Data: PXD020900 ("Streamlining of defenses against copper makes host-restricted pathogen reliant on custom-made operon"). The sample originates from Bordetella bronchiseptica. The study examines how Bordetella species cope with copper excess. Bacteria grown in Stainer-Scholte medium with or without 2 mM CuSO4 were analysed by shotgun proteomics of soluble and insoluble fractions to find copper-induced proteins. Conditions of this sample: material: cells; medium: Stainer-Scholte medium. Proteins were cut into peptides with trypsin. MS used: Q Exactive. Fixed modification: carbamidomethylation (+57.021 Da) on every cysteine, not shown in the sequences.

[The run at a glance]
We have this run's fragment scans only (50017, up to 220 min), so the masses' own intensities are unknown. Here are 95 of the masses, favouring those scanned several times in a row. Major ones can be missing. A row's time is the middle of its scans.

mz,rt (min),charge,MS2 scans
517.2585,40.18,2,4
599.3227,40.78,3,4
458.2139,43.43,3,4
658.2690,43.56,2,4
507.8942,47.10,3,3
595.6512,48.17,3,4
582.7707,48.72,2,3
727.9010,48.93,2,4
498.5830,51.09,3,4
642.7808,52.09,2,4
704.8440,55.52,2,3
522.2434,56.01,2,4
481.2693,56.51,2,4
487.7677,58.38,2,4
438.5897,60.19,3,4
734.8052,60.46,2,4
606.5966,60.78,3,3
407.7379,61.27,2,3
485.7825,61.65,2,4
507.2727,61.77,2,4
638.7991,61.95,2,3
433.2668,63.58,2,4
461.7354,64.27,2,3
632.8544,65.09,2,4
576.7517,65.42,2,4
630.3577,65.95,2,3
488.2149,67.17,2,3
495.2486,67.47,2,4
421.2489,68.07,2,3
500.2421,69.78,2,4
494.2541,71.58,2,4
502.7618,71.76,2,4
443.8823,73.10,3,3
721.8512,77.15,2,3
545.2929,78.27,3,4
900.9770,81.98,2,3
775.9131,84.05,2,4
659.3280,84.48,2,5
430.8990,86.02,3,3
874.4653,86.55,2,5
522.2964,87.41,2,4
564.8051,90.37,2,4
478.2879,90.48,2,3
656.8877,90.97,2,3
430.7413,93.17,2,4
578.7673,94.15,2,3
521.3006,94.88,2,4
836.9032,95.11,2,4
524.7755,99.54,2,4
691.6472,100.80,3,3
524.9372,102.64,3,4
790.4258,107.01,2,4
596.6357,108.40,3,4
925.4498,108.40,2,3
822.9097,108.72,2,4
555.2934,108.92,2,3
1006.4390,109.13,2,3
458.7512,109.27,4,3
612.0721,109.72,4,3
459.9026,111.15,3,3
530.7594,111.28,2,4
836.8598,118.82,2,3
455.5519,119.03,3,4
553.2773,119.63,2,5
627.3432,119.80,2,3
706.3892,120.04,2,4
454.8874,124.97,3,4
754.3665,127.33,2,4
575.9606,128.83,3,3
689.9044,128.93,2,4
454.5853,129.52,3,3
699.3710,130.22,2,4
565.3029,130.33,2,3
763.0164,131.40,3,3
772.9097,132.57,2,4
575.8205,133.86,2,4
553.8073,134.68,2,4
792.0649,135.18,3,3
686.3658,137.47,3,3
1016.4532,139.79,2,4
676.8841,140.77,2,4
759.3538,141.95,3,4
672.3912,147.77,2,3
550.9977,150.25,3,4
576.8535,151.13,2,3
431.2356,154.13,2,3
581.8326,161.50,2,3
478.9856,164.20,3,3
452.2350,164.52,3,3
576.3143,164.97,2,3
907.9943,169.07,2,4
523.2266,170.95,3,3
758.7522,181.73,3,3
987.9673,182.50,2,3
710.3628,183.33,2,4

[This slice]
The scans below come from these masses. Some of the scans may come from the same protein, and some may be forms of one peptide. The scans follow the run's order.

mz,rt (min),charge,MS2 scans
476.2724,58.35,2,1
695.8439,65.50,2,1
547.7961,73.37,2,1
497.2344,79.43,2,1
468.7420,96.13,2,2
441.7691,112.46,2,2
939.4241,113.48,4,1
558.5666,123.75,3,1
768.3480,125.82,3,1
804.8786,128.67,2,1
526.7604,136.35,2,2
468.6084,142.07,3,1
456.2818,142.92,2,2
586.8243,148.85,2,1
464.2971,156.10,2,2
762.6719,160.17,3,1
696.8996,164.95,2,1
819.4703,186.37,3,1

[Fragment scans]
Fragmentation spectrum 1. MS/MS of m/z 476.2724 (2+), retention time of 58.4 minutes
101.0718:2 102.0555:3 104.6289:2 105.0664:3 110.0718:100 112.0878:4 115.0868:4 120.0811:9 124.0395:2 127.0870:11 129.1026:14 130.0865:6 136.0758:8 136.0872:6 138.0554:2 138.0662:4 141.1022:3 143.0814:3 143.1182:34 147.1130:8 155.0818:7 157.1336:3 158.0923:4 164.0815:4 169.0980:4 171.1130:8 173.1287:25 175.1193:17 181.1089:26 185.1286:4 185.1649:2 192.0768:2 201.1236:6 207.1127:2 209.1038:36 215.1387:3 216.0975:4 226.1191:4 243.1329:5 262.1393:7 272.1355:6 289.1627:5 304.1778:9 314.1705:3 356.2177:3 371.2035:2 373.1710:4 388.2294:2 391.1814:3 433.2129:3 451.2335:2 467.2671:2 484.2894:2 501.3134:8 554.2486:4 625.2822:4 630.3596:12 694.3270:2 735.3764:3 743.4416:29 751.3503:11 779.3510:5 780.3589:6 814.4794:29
Shortlist:
1. HALELVNR [high]
Annotated peaks:
101.0718 2 unknown
102.0555 3 immonium E
104.6289 2 unknown
105.0664 3 unknown
110.0718 100 immonium H
112.0878 4 immonium R-NH3
115.0868 4 unknown
120.0811 9 unknown
124.0395 2 unknown
127.0870 11 unknown
129.1026 14 unknown
130.0865 6 unknown
136.0758 8 unknown
136.0872 6 unknown
138.0554 2 unknown
138.0662 4 unknown
141.1022 3 unknown
143.0814 3 unknown
143.1182 34 unknown
147.1130 8 unknown
155.0818 7 unknown
157.1336 3 internal AL-CO
158.0923 4 y1-NH3
164.0815 4 unknown
169.0980 4 unknown
171.1130 8 unknown
173.1287 25 unknown
175.1193 17 y1
181.1089 26 a2
185.1286 4 internal AL
185.1649 2 unknown
192.0768 2 unknown
201.1236 6 unknown
207.1127 2 unknown
209.1038 36 b2
215.1387 3 internal LE-CO
216.0975 4 unknown
226.1191 4 b4²⁺
243.1329 5 internal LE
262.1393 7 unknown
272.1355 6 y2-NH3
289.1627 5 y2
304.1778 9 b3-H2O
314.1705 3 internal ALE
356.2177 3 internal LEL
371.2035 2 y3-NH3
373.1710 4 unknown
388.2294 2 y3
391.1814 3 unknown
433.2129 3 unknown
451.2335 2 b4
467.2671 2 precursor-H2O²⁺
484.2894 2 y4-NH3
501.3134 8 y4
554.2486 4 unknown
625.2822 4 unknown
630.3596 12 y5
694.3270 2 unknown
735.3764 3 unknown
743.4416 29 y6
751.3503 11 unknown
779.3510 5 unknown
780.3589 6 unknown
814.4794 29 y7

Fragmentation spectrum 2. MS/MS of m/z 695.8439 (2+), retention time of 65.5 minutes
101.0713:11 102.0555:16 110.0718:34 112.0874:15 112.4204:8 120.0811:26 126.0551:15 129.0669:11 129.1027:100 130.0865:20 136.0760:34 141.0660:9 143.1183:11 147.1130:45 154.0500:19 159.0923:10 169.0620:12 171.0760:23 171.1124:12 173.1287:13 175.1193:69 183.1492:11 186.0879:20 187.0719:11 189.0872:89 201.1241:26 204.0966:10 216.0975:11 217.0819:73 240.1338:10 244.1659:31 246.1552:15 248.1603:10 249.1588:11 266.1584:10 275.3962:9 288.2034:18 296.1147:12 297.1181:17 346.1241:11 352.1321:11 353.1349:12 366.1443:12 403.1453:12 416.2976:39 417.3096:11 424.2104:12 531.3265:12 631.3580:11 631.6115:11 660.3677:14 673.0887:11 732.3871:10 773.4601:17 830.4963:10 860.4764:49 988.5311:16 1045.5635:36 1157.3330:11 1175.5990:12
Shortlist: none found

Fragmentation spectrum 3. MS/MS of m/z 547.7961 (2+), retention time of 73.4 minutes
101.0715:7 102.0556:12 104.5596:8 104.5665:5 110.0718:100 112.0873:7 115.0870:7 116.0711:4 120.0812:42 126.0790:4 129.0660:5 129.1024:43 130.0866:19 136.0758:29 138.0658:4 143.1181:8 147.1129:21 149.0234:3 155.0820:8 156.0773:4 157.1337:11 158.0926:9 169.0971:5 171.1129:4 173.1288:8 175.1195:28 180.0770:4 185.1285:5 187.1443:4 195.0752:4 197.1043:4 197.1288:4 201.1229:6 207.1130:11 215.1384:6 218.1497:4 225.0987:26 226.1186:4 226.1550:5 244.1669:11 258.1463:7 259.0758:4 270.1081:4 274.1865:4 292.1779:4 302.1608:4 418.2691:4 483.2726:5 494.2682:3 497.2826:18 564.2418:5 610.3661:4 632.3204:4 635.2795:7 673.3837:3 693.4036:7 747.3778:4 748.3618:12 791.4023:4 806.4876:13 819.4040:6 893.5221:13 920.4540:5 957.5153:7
Shortlist:
1. HSIM(+15.99)LPGPAR [fairly high]
Annotated peaks:
101.0715 7 unknown
102.0556 12 unknown
104.5596 8 unknown
104.5665 5 unknown
110.0718 100 immonium H
112.0873 7 immonium R-NH3
115.0870 7 unknown
116.0711 4 unknown
120.0812 42 unknown
126.0790 4 unknown
129.0660 5 unknown
129.1024 43 unknown
130.0866 19 unknown
136.0758 29 unknown
138.0658 4 unknown
143.1181 8 unknown
147.1129 21 unknown
149.0234 3 unknown
155.0820 8 unknown
156.0773 4 unknown
157.1337 11 unknown
158.0926 9 y1-NH3
169.0971 5 unknown
171.1129 4 unknown
173.1288 8 unknown
175.1195 28 y1
180.0770 4 unknown
185.1285 5 unknown
187.1443 4 unknown
195.0752 4 unknown
197.1043 4 a2
197.1288 4 unknown
201.1229 6 unknown
207.1130 11 unknown
215.1384 6 unknown
218.1497 4 unknown
225.0987 26 b2
226.1186 4 internal GPA
226.1550 5 unknown
244.1669 11 unknown
258.1463 7 unknown
259.0758 4 unknown
270.1081 4 unknown
274.1865 4 unknown
292.1779 4 unknown
302.1608 4 unknown
418.2691 4 unknown
483.2726 5 unknown
494.2682 3 unknown
497.2826 18 y5
564.2418 5 unknown
610.3661 4 y6
632.3204 4 unknown
635.2795 7 unknown
673.3837 3 unknown
693.4036 7 y7-CH4SO
747.3778 4 unknown
748.3618 12 unknown
791.4023 4 unknown
806.4876 13 y8-CH4SO
819.4040 6 unknown
893.5221 13 y9-CH4SO
920.4540 5 b9
957.5153 7 y9

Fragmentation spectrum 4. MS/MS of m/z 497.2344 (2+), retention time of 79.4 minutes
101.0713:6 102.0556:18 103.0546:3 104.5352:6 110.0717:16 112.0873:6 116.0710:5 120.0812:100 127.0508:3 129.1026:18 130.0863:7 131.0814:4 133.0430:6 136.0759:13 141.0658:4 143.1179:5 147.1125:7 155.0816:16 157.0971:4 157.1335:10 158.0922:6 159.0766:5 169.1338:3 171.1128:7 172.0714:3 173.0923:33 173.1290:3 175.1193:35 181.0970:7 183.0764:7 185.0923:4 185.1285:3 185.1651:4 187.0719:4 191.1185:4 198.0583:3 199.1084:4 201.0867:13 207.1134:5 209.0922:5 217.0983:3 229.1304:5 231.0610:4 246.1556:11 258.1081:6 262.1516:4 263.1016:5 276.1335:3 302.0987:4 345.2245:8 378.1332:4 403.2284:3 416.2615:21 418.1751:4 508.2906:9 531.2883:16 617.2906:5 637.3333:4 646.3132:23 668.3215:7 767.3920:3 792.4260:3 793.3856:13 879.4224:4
Shortlist:
1. EAFDDAVAR [high]
Annotated peaks:
101.0713 6 unknown
102.0556 18 a1
103.0546 3 unknown
104.5352 6 unknown
110.0717 16 unknown
112.0873 6 immonium R-NH3
116.0710 5 unknown
120.0812 100 immonium F
127.0508 3 unknown
129.1026 18 unknown
130.0863 7 unknown
131.0814 4 unknown
133.0430 6 unknown
136.0759 13 unknown
141.0658 4 unknown
143.1179 5 internal AV-CO
147.1125 7 unknown
155.0816 16 unknown
157.0971 4 unknown
157.1335 10 unknown
158.0922 6 y1-NH3
159.0766 5 internal DA-CO
169.1338 3 unknown
171.1128 7 internal AV
172.0714 3 unknown
173.0923 33 a2
173.1290 3 unknown
175.1193 35 y1
181.0970 7 unknown
183.0764 7 b2-H2O
185.0923 4 unknown
185.1285 3 unknown
185.1651 4 unknown
187.0719 4 internal DA
191.1185 4 unknown
198.0583 3 unknown
199.1084 4 unknown
201.0867 13 b2
207.1134 5 unknown
209.0922 5 unknown
217.0983 3 unknown
229.1304 5 y2-NH3
231.0610 4 internal DD
246.1556 11 y2
258.1081 6 unknown
262.1516 4 unknown
263.1016 5 internal FD
276.1335 3 unknown
302.0987 4 internal DDA
345.2245 8 y3
378.1332 4 unknown
403.2284 3 unknown
416.2615 21 y4
418.1751 4 unknown
508.2906 9 unknown
531.2883 16 y5
617.2906 5 unknown
637.3333 4 unknown
646.3132 23 y6
668.3215 7 unknown
767.3920 3 unknown
792.4260 3 unknown
793.3856 13 y7
879.4224 4 unknown

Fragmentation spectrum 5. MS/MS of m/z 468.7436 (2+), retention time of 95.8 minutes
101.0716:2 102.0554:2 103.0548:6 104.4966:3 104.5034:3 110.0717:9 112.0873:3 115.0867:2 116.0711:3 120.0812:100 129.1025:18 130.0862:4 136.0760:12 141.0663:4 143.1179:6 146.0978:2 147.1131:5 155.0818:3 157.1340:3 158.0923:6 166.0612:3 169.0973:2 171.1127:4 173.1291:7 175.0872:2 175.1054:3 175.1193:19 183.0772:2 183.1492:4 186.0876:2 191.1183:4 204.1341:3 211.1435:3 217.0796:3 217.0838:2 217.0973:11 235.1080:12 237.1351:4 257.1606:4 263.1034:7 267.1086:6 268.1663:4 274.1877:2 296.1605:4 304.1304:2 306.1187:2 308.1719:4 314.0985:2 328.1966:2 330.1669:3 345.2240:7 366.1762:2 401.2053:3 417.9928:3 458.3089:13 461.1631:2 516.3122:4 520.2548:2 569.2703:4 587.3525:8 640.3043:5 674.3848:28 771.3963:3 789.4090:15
Shortlist:
1. FDSELAVR [high]
Annotated peaks:
101.0716 2 unknown
102.0554 2 immonium E
103.0548 6 unknown
104.4966 3 unknown
104.5034 3 unknown
110.0717 9 unknown
112.0873 3 immonium R-NH3
115.0867 2 unknown
116.0711 3 unknown
120.0812 100 immonium F
129.1025 18 unknown
130.0862 4 unknown
136.0760 12 unknown
141.0663 4 unknown
143.1179 6 internal AV-CO
146.0978 2 unknown
147.1131 5 unknown
155.0818 3 unknown
157.1340 3 unknown
158.0923 6 y1-NH3
166.0612 3 unknown
169.0973 2 unknown
171.1127 4 internal AV
173.1291 7 unknown
175.0872 2 unknown
175.1054 3 unknown
175.1193 19 y1
183.0772 2 unknown
183.1492 4 unknown
186.0876 2 unknown
191.1183 4 unknown
204.1341 3 unknown
211.1435 3 unknown
217.0796 3 unknown
217.0838 2 internal SE
217.0973 11 unknown
235.1080 12 a2
237.1351 4 unknown
257.1606 4 y2-NH3
263.1034 7 b2
267.1086 6 unknown
268.1663 4 unknown
274.1877 2 y2
296.1605 4 unknown
304.1304 2 unknown
306.1187 2 unknown
308.1719 4 unknown
314.0985 2 unknown
328.1966 2 y3-NH3
330.1669 3 internal SEL
345.2240 7 y3
366.1762 2 unknown
401.2053 3 internal SELA
417.9928 3 unknown
458.3089 13 y4
461.1631 2 b4-H2O
516.3122 4 unknown
520.2548 2 unknown
569.2703 4 unknown
587.3525 8 y5
640.3043 5 unknown
674.3848 28 y6
771.3963 3 y7-H2O
789.4090 15 y7

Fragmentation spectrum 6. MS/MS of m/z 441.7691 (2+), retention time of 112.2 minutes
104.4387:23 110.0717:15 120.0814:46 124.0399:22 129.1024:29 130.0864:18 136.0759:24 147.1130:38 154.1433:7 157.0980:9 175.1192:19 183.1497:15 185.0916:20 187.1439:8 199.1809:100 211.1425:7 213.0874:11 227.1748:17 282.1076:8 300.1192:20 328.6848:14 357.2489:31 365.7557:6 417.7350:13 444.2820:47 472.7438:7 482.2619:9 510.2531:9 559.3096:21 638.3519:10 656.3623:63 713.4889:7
Shortlist:
1. LLPDSPLK [high]
Annotated peaks:
104.4387 23 unknown
110.0717 15 unknown
120.0814 46 unknown
124.0399 22 unknown
129.1024 29 y1-H2O
130.0864 18 y1-NH3
136.0759 24 unknown
147.1130 38 y1
154.1433 7 unknown
157.0980 9 internal SP-CO
175.1192 19 unknown
183.1497 15 internal LP-CO
185.0916 20 internal SP
187.1439 8 unknown
199.1809 100 a2
211.1425 7 internal LP
213.0874 11 internal PD
227.1748 17 b2
282.1076 8 internal PDS-H2O
300.1192 20 internal PDS
328.6848 14 y6²⁺
357.2489 31 y3
365.7557 6 unknown
417.7350 13 unknown
444.2820 47 y4
472.7438 7 unknown
482.2619 9 unknown
510.2531 9 internal PDSPL
559.3096 21 y5
638.3519 10 y6-H2O
656.3623 63 y6
713.4889 7 unknown

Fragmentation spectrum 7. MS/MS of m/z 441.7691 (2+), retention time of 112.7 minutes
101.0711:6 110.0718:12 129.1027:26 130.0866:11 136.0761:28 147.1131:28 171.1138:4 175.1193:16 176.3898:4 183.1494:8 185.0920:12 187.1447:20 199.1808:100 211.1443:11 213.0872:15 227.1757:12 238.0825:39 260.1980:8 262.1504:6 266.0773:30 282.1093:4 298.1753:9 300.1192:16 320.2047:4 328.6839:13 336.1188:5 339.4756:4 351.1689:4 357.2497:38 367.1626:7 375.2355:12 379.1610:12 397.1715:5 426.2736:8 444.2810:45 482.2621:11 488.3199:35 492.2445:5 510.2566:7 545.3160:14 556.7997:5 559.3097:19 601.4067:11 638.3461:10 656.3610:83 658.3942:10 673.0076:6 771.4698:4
Same precursor as scan 6. The peaks in common include scan 6's b2, y1, y3, y4, y5, y6 and y6²⁺.
Shortlist:
1. LLPDSPLK [high]
Annotated peaks:
101.0711 6 unknown
110.0718 12 unknown
129.1027 26 y1-H2O
130.0866 11 y1-NH3
136.0761 28 unknown
147.1131 28 y1
171.1138 4 unknown
175.1193 16 unknown
176.3898 4 unknown
183.1494 8 internal LP-CO
185.0920 12 internal SP
187.1447 20 unknown
199.1808 100 a2
211.1443 11 internal LP
213.0872 15 internal PD
227.1757 12 b2
238.0825 39 unknown
260.1980 8 y2
262.1504 6 unknown
266.0773 30 unknown
282.1093 4 internal PDS-H2O
298.1753 9 internal SPL
300.1192 16 internal PDS
320.2047 4 unknown
328.6839 13 y6²⁺
336.1188 5 unknown
339.4756 4 unknown
351.1689 4 unknown
357.2497 38 y3
367.1626 7 unknown
375.2355 12 unknown
379.1610 12 unknown
397.1715 5 internal PDSP
426.2736 8 y4-H2O
444.2810 45 y4
482.2621 11 unknown
488.3199 35 unknown
492.2445 5 unknown
510.2566 7 internal PDSPL
545.3160 14 unknown
556.7997 5 unknown
559.3097 19 y5
601.4067 11 unknown
638.3461 10 y6-H2O
656.3610 83 y6
658.3942 10 unknown
673.0076 6 unknown
771.4698 4 unknown

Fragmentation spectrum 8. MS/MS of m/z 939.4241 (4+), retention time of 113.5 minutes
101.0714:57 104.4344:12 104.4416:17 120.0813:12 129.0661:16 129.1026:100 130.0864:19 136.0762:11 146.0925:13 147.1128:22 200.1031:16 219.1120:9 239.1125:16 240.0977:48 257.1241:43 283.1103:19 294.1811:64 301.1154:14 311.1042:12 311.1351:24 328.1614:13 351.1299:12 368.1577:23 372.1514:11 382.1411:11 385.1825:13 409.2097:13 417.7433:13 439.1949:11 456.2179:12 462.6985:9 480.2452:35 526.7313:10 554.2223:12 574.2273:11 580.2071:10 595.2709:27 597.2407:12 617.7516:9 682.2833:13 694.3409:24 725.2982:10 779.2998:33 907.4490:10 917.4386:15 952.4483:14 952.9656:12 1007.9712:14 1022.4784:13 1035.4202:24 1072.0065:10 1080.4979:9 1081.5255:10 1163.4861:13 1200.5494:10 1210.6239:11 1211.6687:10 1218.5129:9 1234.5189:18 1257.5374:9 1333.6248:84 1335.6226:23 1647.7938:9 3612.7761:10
Shortlist: unknown

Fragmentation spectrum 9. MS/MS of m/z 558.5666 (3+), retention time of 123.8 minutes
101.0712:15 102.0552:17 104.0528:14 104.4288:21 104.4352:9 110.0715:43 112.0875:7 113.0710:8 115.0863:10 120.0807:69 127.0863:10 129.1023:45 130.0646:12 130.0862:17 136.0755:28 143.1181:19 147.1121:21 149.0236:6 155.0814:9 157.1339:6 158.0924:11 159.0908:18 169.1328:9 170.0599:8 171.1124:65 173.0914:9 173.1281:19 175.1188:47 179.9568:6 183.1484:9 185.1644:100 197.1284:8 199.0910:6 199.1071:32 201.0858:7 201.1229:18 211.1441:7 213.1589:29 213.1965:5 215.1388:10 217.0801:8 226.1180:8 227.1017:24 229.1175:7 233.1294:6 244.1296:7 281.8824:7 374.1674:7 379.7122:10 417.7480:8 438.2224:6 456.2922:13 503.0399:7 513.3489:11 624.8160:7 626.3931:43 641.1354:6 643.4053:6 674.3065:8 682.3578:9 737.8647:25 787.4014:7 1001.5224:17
Shortlist: unidentified

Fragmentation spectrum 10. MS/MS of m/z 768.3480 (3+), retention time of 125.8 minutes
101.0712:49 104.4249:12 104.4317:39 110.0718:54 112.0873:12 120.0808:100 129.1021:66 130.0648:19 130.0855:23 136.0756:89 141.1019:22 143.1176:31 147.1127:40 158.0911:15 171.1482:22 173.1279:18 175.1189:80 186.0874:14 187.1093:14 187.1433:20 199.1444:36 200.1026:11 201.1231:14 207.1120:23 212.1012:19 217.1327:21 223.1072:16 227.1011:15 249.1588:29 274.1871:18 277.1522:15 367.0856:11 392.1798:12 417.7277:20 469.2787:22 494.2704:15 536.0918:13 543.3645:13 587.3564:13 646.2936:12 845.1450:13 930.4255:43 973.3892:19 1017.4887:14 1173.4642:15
Shortlist: not identified

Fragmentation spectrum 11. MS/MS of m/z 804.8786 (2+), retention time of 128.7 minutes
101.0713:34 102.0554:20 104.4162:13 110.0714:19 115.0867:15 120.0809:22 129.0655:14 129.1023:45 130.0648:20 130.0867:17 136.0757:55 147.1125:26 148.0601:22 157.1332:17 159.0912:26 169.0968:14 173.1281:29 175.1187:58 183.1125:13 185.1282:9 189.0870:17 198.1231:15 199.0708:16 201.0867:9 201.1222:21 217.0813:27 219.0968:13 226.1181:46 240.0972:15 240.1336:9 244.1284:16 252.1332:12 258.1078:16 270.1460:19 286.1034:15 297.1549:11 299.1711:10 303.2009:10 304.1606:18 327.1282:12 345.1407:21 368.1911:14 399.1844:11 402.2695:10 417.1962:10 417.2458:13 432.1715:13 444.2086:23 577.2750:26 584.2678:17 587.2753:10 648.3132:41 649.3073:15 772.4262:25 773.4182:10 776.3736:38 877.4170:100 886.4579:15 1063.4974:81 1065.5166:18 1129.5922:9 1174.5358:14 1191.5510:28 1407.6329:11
Shortlist:
1. LSSEQWTQACLER isolated at M+1 [high]
Annotated peaks:
101.0713 34 immonium Q
102.0554 20 immonium E
104.4162 13 unknown
110.0714 19 unknown
115.0867 15 unknown
120.0809 22 unknown
129.0655 14 unknown
129.1023 45 unknown
130.0648 20 unknown
130.0867 17 unknown
136.0757 55 unknown
147.1125 26 unknown
148.0601 22 unknown
157.1332 17 unknown
159.0912 26 immonium W
169.0968 14 unknown
173.1281 29 a2
175.1187 58 y1
183.1125 13 b2-H2O
185.1282 9 unknown
189.0870 17 internal SE-CO
198.1231 15 unknown
199.0708 16 internal SE-H2O
201.0867 9 unknown
201.1222 21 b2
217.0813 27 internal SE
219.0968 13 unknown
226.1181 46 unknown
240.0972 15 internal EQ-H2O
240.1336 9 unknown
244.1284 16 unknown
252.1332 12 unknown
258.1078 16 internal EQ
270.1460 19 b3-H2O
286.1034 15 unknown
297.1549 11 unknown
299.1711 10 unknown
303.2009 10 unknown
304.1606 18 y2
327.1282 12 internal SEQ-H2O
345.1407 21 internal SEQ
368.1911 14 unknown
399.1844 11 b4-H2O
402.2695 10 unknown
417.1962 10 b4
417.2458 13 y3
432.1715 13 internal SSEQ
444.2086 23 unknown
577.2750 26 y4
584.2678 17 unknown
587.2753 10 y9-H2O²⁺
648.3132 41 y5
649.3073 15 unknown
772.4262 25 unknown
773.4182 10 unknown
776.3736 38 y6
877.4170 100 y7
886.4579 15 unknown
1063.4974 81 y8
1065.5166 18 unknown
1129.5922 9 unknown
1174.5358 14 y9-NH3
1191.5510 28 y9
1407.6329 11 y11

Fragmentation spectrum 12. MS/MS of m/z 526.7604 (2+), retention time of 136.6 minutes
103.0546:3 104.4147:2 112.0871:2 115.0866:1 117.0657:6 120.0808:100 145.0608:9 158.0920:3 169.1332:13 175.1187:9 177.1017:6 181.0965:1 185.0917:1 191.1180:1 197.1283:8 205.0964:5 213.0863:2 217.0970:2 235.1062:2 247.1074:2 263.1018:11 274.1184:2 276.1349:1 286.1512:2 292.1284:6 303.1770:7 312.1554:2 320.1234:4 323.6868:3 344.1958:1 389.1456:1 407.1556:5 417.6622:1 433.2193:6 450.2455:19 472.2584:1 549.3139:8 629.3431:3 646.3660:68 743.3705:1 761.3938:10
Shortlist: none found

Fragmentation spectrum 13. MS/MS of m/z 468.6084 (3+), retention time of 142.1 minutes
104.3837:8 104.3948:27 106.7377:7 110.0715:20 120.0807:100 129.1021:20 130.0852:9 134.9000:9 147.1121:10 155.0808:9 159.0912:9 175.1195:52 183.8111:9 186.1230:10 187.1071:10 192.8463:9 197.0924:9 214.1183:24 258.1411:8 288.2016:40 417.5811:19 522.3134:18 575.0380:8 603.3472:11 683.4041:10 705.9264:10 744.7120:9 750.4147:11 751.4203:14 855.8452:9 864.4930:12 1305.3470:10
Shortlist:
1. VNVVQLASAPLHR [fairly high]
Annotated peaks:
104.3837 8 unknown
104.3948 27 unknown
106.7377 7 unknown
110.0715 20 immonium H
120.0807 100 unknown
129.1021 20 unknown
130.0852 9 unknown
134.9000 9 unknown
147.1121 10 unknown
155.0808 9 unknown
159.0912 9 unknown
175.1195 52 y1
183.8111 9 unknown
186.1230 10 a2
187.1071 10 unknown
192.8463 9 unknown
197.0924 9 b2-NH3
214.1183 24 b2
258.1411 8 unknown
288.2016 40 unknown
417.5811 19 unknown
522.3134 18 y4
575.0380 8 unknown
603.3472 11 unknown
683.4041 10 unknown
705.9264 10 unknown
744.7120 9 unknown
750.4147 11 unknown
751.4203 14 y7
855.8452 9 unknown
864.4930 12 unknown
1305.3470 10 unknown

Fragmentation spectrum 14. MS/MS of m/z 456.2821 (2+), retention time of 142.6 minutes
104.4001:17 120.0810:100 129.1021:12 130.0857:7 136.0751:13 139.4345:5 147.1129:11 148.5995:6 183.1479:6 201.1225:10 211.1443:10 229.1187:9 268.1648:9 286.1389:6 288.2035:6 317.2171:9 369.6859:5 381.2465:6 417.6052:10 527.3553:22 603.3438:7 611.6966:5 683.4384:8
Shortlist:
1. LDGVPLGLK [high]
Annotated peaks:
104.4001 17 unknown
120.0810 100 unknown
129.1021 12 y1-H2O
130.0857 7 y1-NH3
136.0751 13 unknown
139.4345 5 unknown
147.1129 11 y1
148.5995 6 unknown
183.1479 6 unknown
201.1225 10 a2
211.1443 10 unknown
229.1187 9 b2
268.1648 9 internal PLG
286.1389 6 b3
288.2035 6 unknown
317.2171 9 y3
369.6859 5 unknown
381.2465 6 internal PLGL
417.6052 10 unknown
527.3553 22 y5
603.3438 7 unknown
611.6966 5 unknown
683.4384 8 y7

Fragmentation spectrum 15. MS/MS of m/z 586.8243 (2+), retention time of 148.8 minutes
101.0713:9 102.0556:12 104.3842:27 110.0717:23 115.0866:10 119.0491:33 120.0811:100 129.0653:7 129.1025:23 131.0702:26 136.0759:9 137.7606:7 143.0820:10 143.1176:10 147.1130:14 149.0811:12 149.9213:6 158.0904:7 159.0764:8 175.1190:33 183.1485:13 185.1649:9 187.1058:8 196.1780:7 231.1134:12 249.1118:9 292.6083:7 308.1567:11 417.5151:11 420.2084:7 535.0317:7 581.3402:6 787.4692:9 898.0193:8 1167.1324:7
Shortlist: unassigned

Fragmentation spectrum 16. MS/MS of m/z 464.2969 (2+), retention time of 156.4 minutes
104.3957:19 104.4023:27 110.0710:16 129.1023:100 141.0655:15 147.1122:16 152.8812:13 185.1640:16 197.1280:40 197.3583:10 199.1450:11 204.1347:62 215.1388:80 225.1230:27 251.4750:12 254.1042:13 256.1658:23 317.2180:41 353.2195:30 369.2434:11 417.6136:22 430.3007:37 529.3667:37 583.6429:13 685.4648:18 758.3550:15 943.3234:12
Shortlist:
1. ELGVVLLGK [high]
Annotated peaks:
104.3957 19 unknown
104.4023 27 unknown
110.0710 16 unknown
129.1023 100 y1-H2O
141.0655 15 unknown
147.1122 16 y1
152.8812 13 unknown
185.1640 16 unknown
197.1280 40 unknown
197.3583 10 unknown
199.1450 11 internal VV
204.1347 62 y2
215.1388 80 a2
225.1230 27 b2-H2O
251.4750 12 unknown
254.1042 13 unknown
256.1658 23 internal GVV
317.2180 41 y3
353.2195 30 unknown
369.2434 11 unknown
417.6136 22 unknown
430.3007 37 y4
529.3667 37 y5
583.6429 13 unknown
685.4648 18 y7
758.3550 15 unknown
943.3234 12 unknown

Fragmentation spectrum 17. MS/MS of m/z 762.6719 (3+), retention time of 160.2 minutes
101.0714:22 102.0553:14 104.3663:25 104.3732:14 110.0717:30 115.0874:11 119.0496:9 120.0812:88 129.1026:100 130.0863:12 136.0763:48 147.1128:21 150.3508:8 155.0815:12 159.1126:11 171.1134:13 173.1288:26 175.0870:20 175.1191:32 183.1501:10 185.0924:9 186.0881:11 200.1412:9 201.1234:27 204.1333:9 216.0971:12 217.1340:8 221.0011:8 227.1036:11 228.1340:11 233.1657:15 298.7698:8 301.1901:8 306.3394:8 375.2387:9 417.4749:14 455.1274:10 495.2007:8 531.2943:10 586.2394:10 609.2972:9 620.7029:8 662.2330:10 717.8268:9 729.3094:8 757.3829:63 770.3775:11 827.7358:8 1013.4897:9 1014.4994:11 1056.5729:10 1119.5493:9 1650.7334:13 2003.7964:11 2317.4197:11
Shortlist: unknown

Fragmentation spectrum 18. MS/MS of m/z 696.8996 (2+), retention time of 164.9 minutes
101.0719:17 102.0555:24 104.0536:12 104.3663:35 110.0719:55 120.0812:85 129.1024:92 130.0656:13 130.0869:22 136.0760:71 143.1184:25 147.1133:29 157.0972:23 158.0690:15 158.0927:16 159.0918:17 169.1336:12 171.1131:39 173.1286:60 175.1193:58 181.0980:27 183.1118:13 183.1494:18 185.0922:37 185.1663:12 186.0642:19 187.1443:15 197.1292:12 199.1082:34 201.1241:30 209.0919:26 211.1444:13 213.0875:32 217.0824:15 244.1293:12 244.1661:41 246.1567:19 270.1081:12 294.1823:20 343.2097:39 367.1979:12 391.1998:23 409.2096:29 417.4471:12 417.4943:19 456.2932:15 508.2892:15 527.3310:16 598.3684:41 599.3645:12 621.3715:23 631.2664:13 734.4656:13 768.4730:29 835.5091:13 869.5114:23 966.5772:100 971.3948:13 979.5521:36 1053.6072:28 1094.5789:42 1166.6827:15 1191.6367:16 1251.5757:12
Shortlist:
1. EPLSPTGLAALPAR [high]
Annotated peaks:
101.0719 17 unknown
102.0555 24 a1
104.0536 12 unknown
104.3663 35 unknown
110.0719 55 unknown
120.0812 85 unknown
129.1024 92 unknown
130.0656 13 unknown
130.0869 22 unknown
136.0760 71 unknown
143.1184 25 unknown
147.1133 29 unknown
157.0972 23 unknown
158.0690 15 unknown
158.0927 16 y1-NH3
159.0918 17 unknown
169.1336 12 unknown
171.1131 39 unknown
173.1286 60 unknown
175.1193 58 y1
181.0980 27 unknown
183.1118 13 unknown
183.1494 18 unknown
185.0922 37 unknown
185.1663 12 unknown
186.0642 19 unknown
187.1443 15 unknown
197.1292 12 unknown
199.1082 34 a2
201.1241 30 unknown
209.0919 26 b2-H2O
211.1444 13 unknown
213.0875 32 unknown
217.0824 15 unknown
244.1293 12 unknown
244.1661 41 unknown
246.1567 19 y2
270.1081 12 unknown
294.1823 20 unknown
343.2097 39 y3
367.1979 12 unknown
391.1998 23 unknown
409.2096 29 b4-H2O
417.4471 12 unknown
417.4943 19 unknown
456.2932 15 y4
508.2892 15 unknown
527.3310 16 y5
598.3684 41 y6
599.3645 12 unknown
621.3715 23 unknown
631.2664 13 unknown
734.4656 13 unknown
768.4730 29 y8
835.5091 13 unknown
869.5114 23 unknown
966.5772 100 y10
971.3948 13 unknown
979.5521 36 unknown
1053.6072 28 y11
1094.5789 42 unknown
1166.6827 15 y12
1191.6367 16 unknown
1251.5757 12 unknown

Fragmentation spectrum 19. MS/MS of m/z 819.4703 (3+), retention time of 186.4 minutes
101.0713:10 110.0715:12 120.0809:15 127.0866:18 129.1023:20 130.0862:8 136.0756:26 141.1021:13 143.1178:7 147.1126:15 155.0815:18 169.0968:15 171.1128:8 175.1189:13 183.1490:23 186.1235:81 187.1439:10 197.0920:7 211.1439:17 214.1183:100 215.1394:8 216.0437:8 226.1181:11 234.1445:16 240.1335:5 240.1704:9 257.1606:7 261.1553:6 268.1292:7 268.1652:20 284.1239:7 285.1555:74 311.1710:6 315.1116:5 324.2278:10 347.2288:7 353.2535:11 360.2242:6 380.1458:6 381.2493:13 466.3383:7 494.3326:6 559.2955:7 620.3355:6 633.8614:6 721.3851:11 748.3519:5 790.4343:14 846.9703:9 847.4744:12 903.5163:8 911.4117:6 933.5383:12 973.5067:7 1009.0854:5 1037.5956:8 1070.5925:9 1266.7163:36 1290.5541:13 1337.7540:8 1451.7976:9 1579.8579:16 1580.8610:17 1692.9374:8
Shortlist:
1. NVAVGPILLGANAPVHIVTSSATVR [high]
Annotated peaks:
101.0713 10 unknown
110.0715 12 immonium H
120.0809 15 unknown
127.0866 18 internal GP-CO
129.1023 20 unknown
130.0862 8 unknown
136.0756 26 unknown
141.1021 13 internal AP-CO
143.1178 7 internal VA-CO
147.1126 15 unknown
155.0815 18 internal GP
169.0968 15 internal AP
171.1128 8 internal VA
175.1189 13 y1
183.1490 23 internal PI-CO
186.1235 81 a2
187.1439 10 unknown
197.0920 7 b2-NH3
211.1439 17 internal PI
214.1183 100 b2
215.1394 8 unknown
216.0437 8 unknown
226.1181 11 unknown
234.1445 16 unknown
240.1335 5 unknown
240.1704 9 unknown
257.1606 7 a3
261.1553 6 unknown
268.1292 7 b3-NH3
268.1652 20 internal GPI
284.1239 7 unknown
285.1555 74 b3
311.1710 6 unknown
315.1116 5 unknown
324.2278 10 internal PIL
347.2288 7 unknown
353.2535 11 unknown
360.2242 6 unknown
380.1458 6 unknown
381.2493 13 internal GPIL
466.3383 7 unknown
494.3326 6 internal PILLG
559.2955 7 unknown
620.3355 6 y6
633.8614 6 y12²⁺
721.3851 11 y7
748.3519 5 unknown
790.4343 14 y16²⁺
846.9703 9 y17²⁺
847.4744 12 y17²⁺ isotope
903.5163 8 y18²⁺
911.4117 6 unknown
933.5383 12 y9
973.5067 7 unknown
1009.0854 5 unknown
1037.5956 8 unknown
1070.5925 9 y10
1266.7163 36 y12
1290.5541 13 unknown
1337.7540 8 y13
1451.7976 9 y14
1579.8579 16 y16
1580.8610 17 y16 isotope
1692.9374 8 y17

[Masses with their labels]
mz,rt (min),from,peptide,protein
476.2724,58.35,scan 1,HALELVNR,Phosphate acetyl/butyryl transferase (A0ABR4RK67)
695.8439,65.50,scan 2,unknown,-
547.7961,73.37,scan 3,HSIM(+15.99)LPGPAR,Amidase (A0ABR4R9A5)
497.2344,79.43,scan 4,EAFDDAVAR,Amidase (A0ABR4R9A5)
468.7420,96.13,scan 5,FDSELAVR,Amidase (A0ABR4R9A5)
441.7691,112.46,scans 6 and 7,LLPDSPLK,Phosphate acetyl/butyryl transferase (A0ABR4RK67)
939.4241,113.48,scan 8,unknown,-
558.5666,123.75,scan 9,unknown,-
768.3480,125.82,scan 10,unknown,-
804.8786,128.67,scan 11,LSSEQWTQACLER isolated at M+1,Amidase (A0ABR4R9A5)
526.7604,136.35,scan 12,unknown,-
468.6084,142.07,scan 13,VNVVQLASAPLHR,"Transcriptional regulator, IclR family, C-terminal domain protein (A0ABR4RKW4)"
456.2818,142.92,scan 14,LDGVPLGLK,Amidase (A0ABR4R9A5)
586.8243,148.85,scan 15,unknown,-
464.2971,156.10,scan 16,ELGVVLLGK,Amidase (A0ABR4R9A5)
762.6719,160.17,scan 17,unknown,-
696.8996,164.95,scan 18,EPLSPTGLAALPAR,"Transcriptional regulator, IclR family, C-terminal domain protein (A0ABR4RKW4)"
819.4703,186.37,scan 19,NVAVGPILLGANAPVHIVTSSATVR,Phosphate acetyl/butyryl transferase (A0ABR4RK67)

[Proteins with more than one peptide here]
- Scans 1, 6, 7 and 19: 3 peptides of Phosphate acetyl/butyryl transferase (L490_0684, A0ABR4RK67). These scans cover residues 654-661, 686-693 and 721-745 of its 762 residues.
- Scans 3, 4, 5, 11, 14 and 16: 6 peptides of Amidase (L490_1285, A0ABR4R9A5). These scans cover residues 37-49, 84-92, 127-135, 141-150, 244-251 and 273-281 of its 448 residues.
- Scans 13 and 18: 2 peptides of Transcriptional regulator, IclR family, C-terminal domain protein (L490_3655, A0ABR4RKW4). These scans cover residues 80-92 and 162-175 of its 266 residues.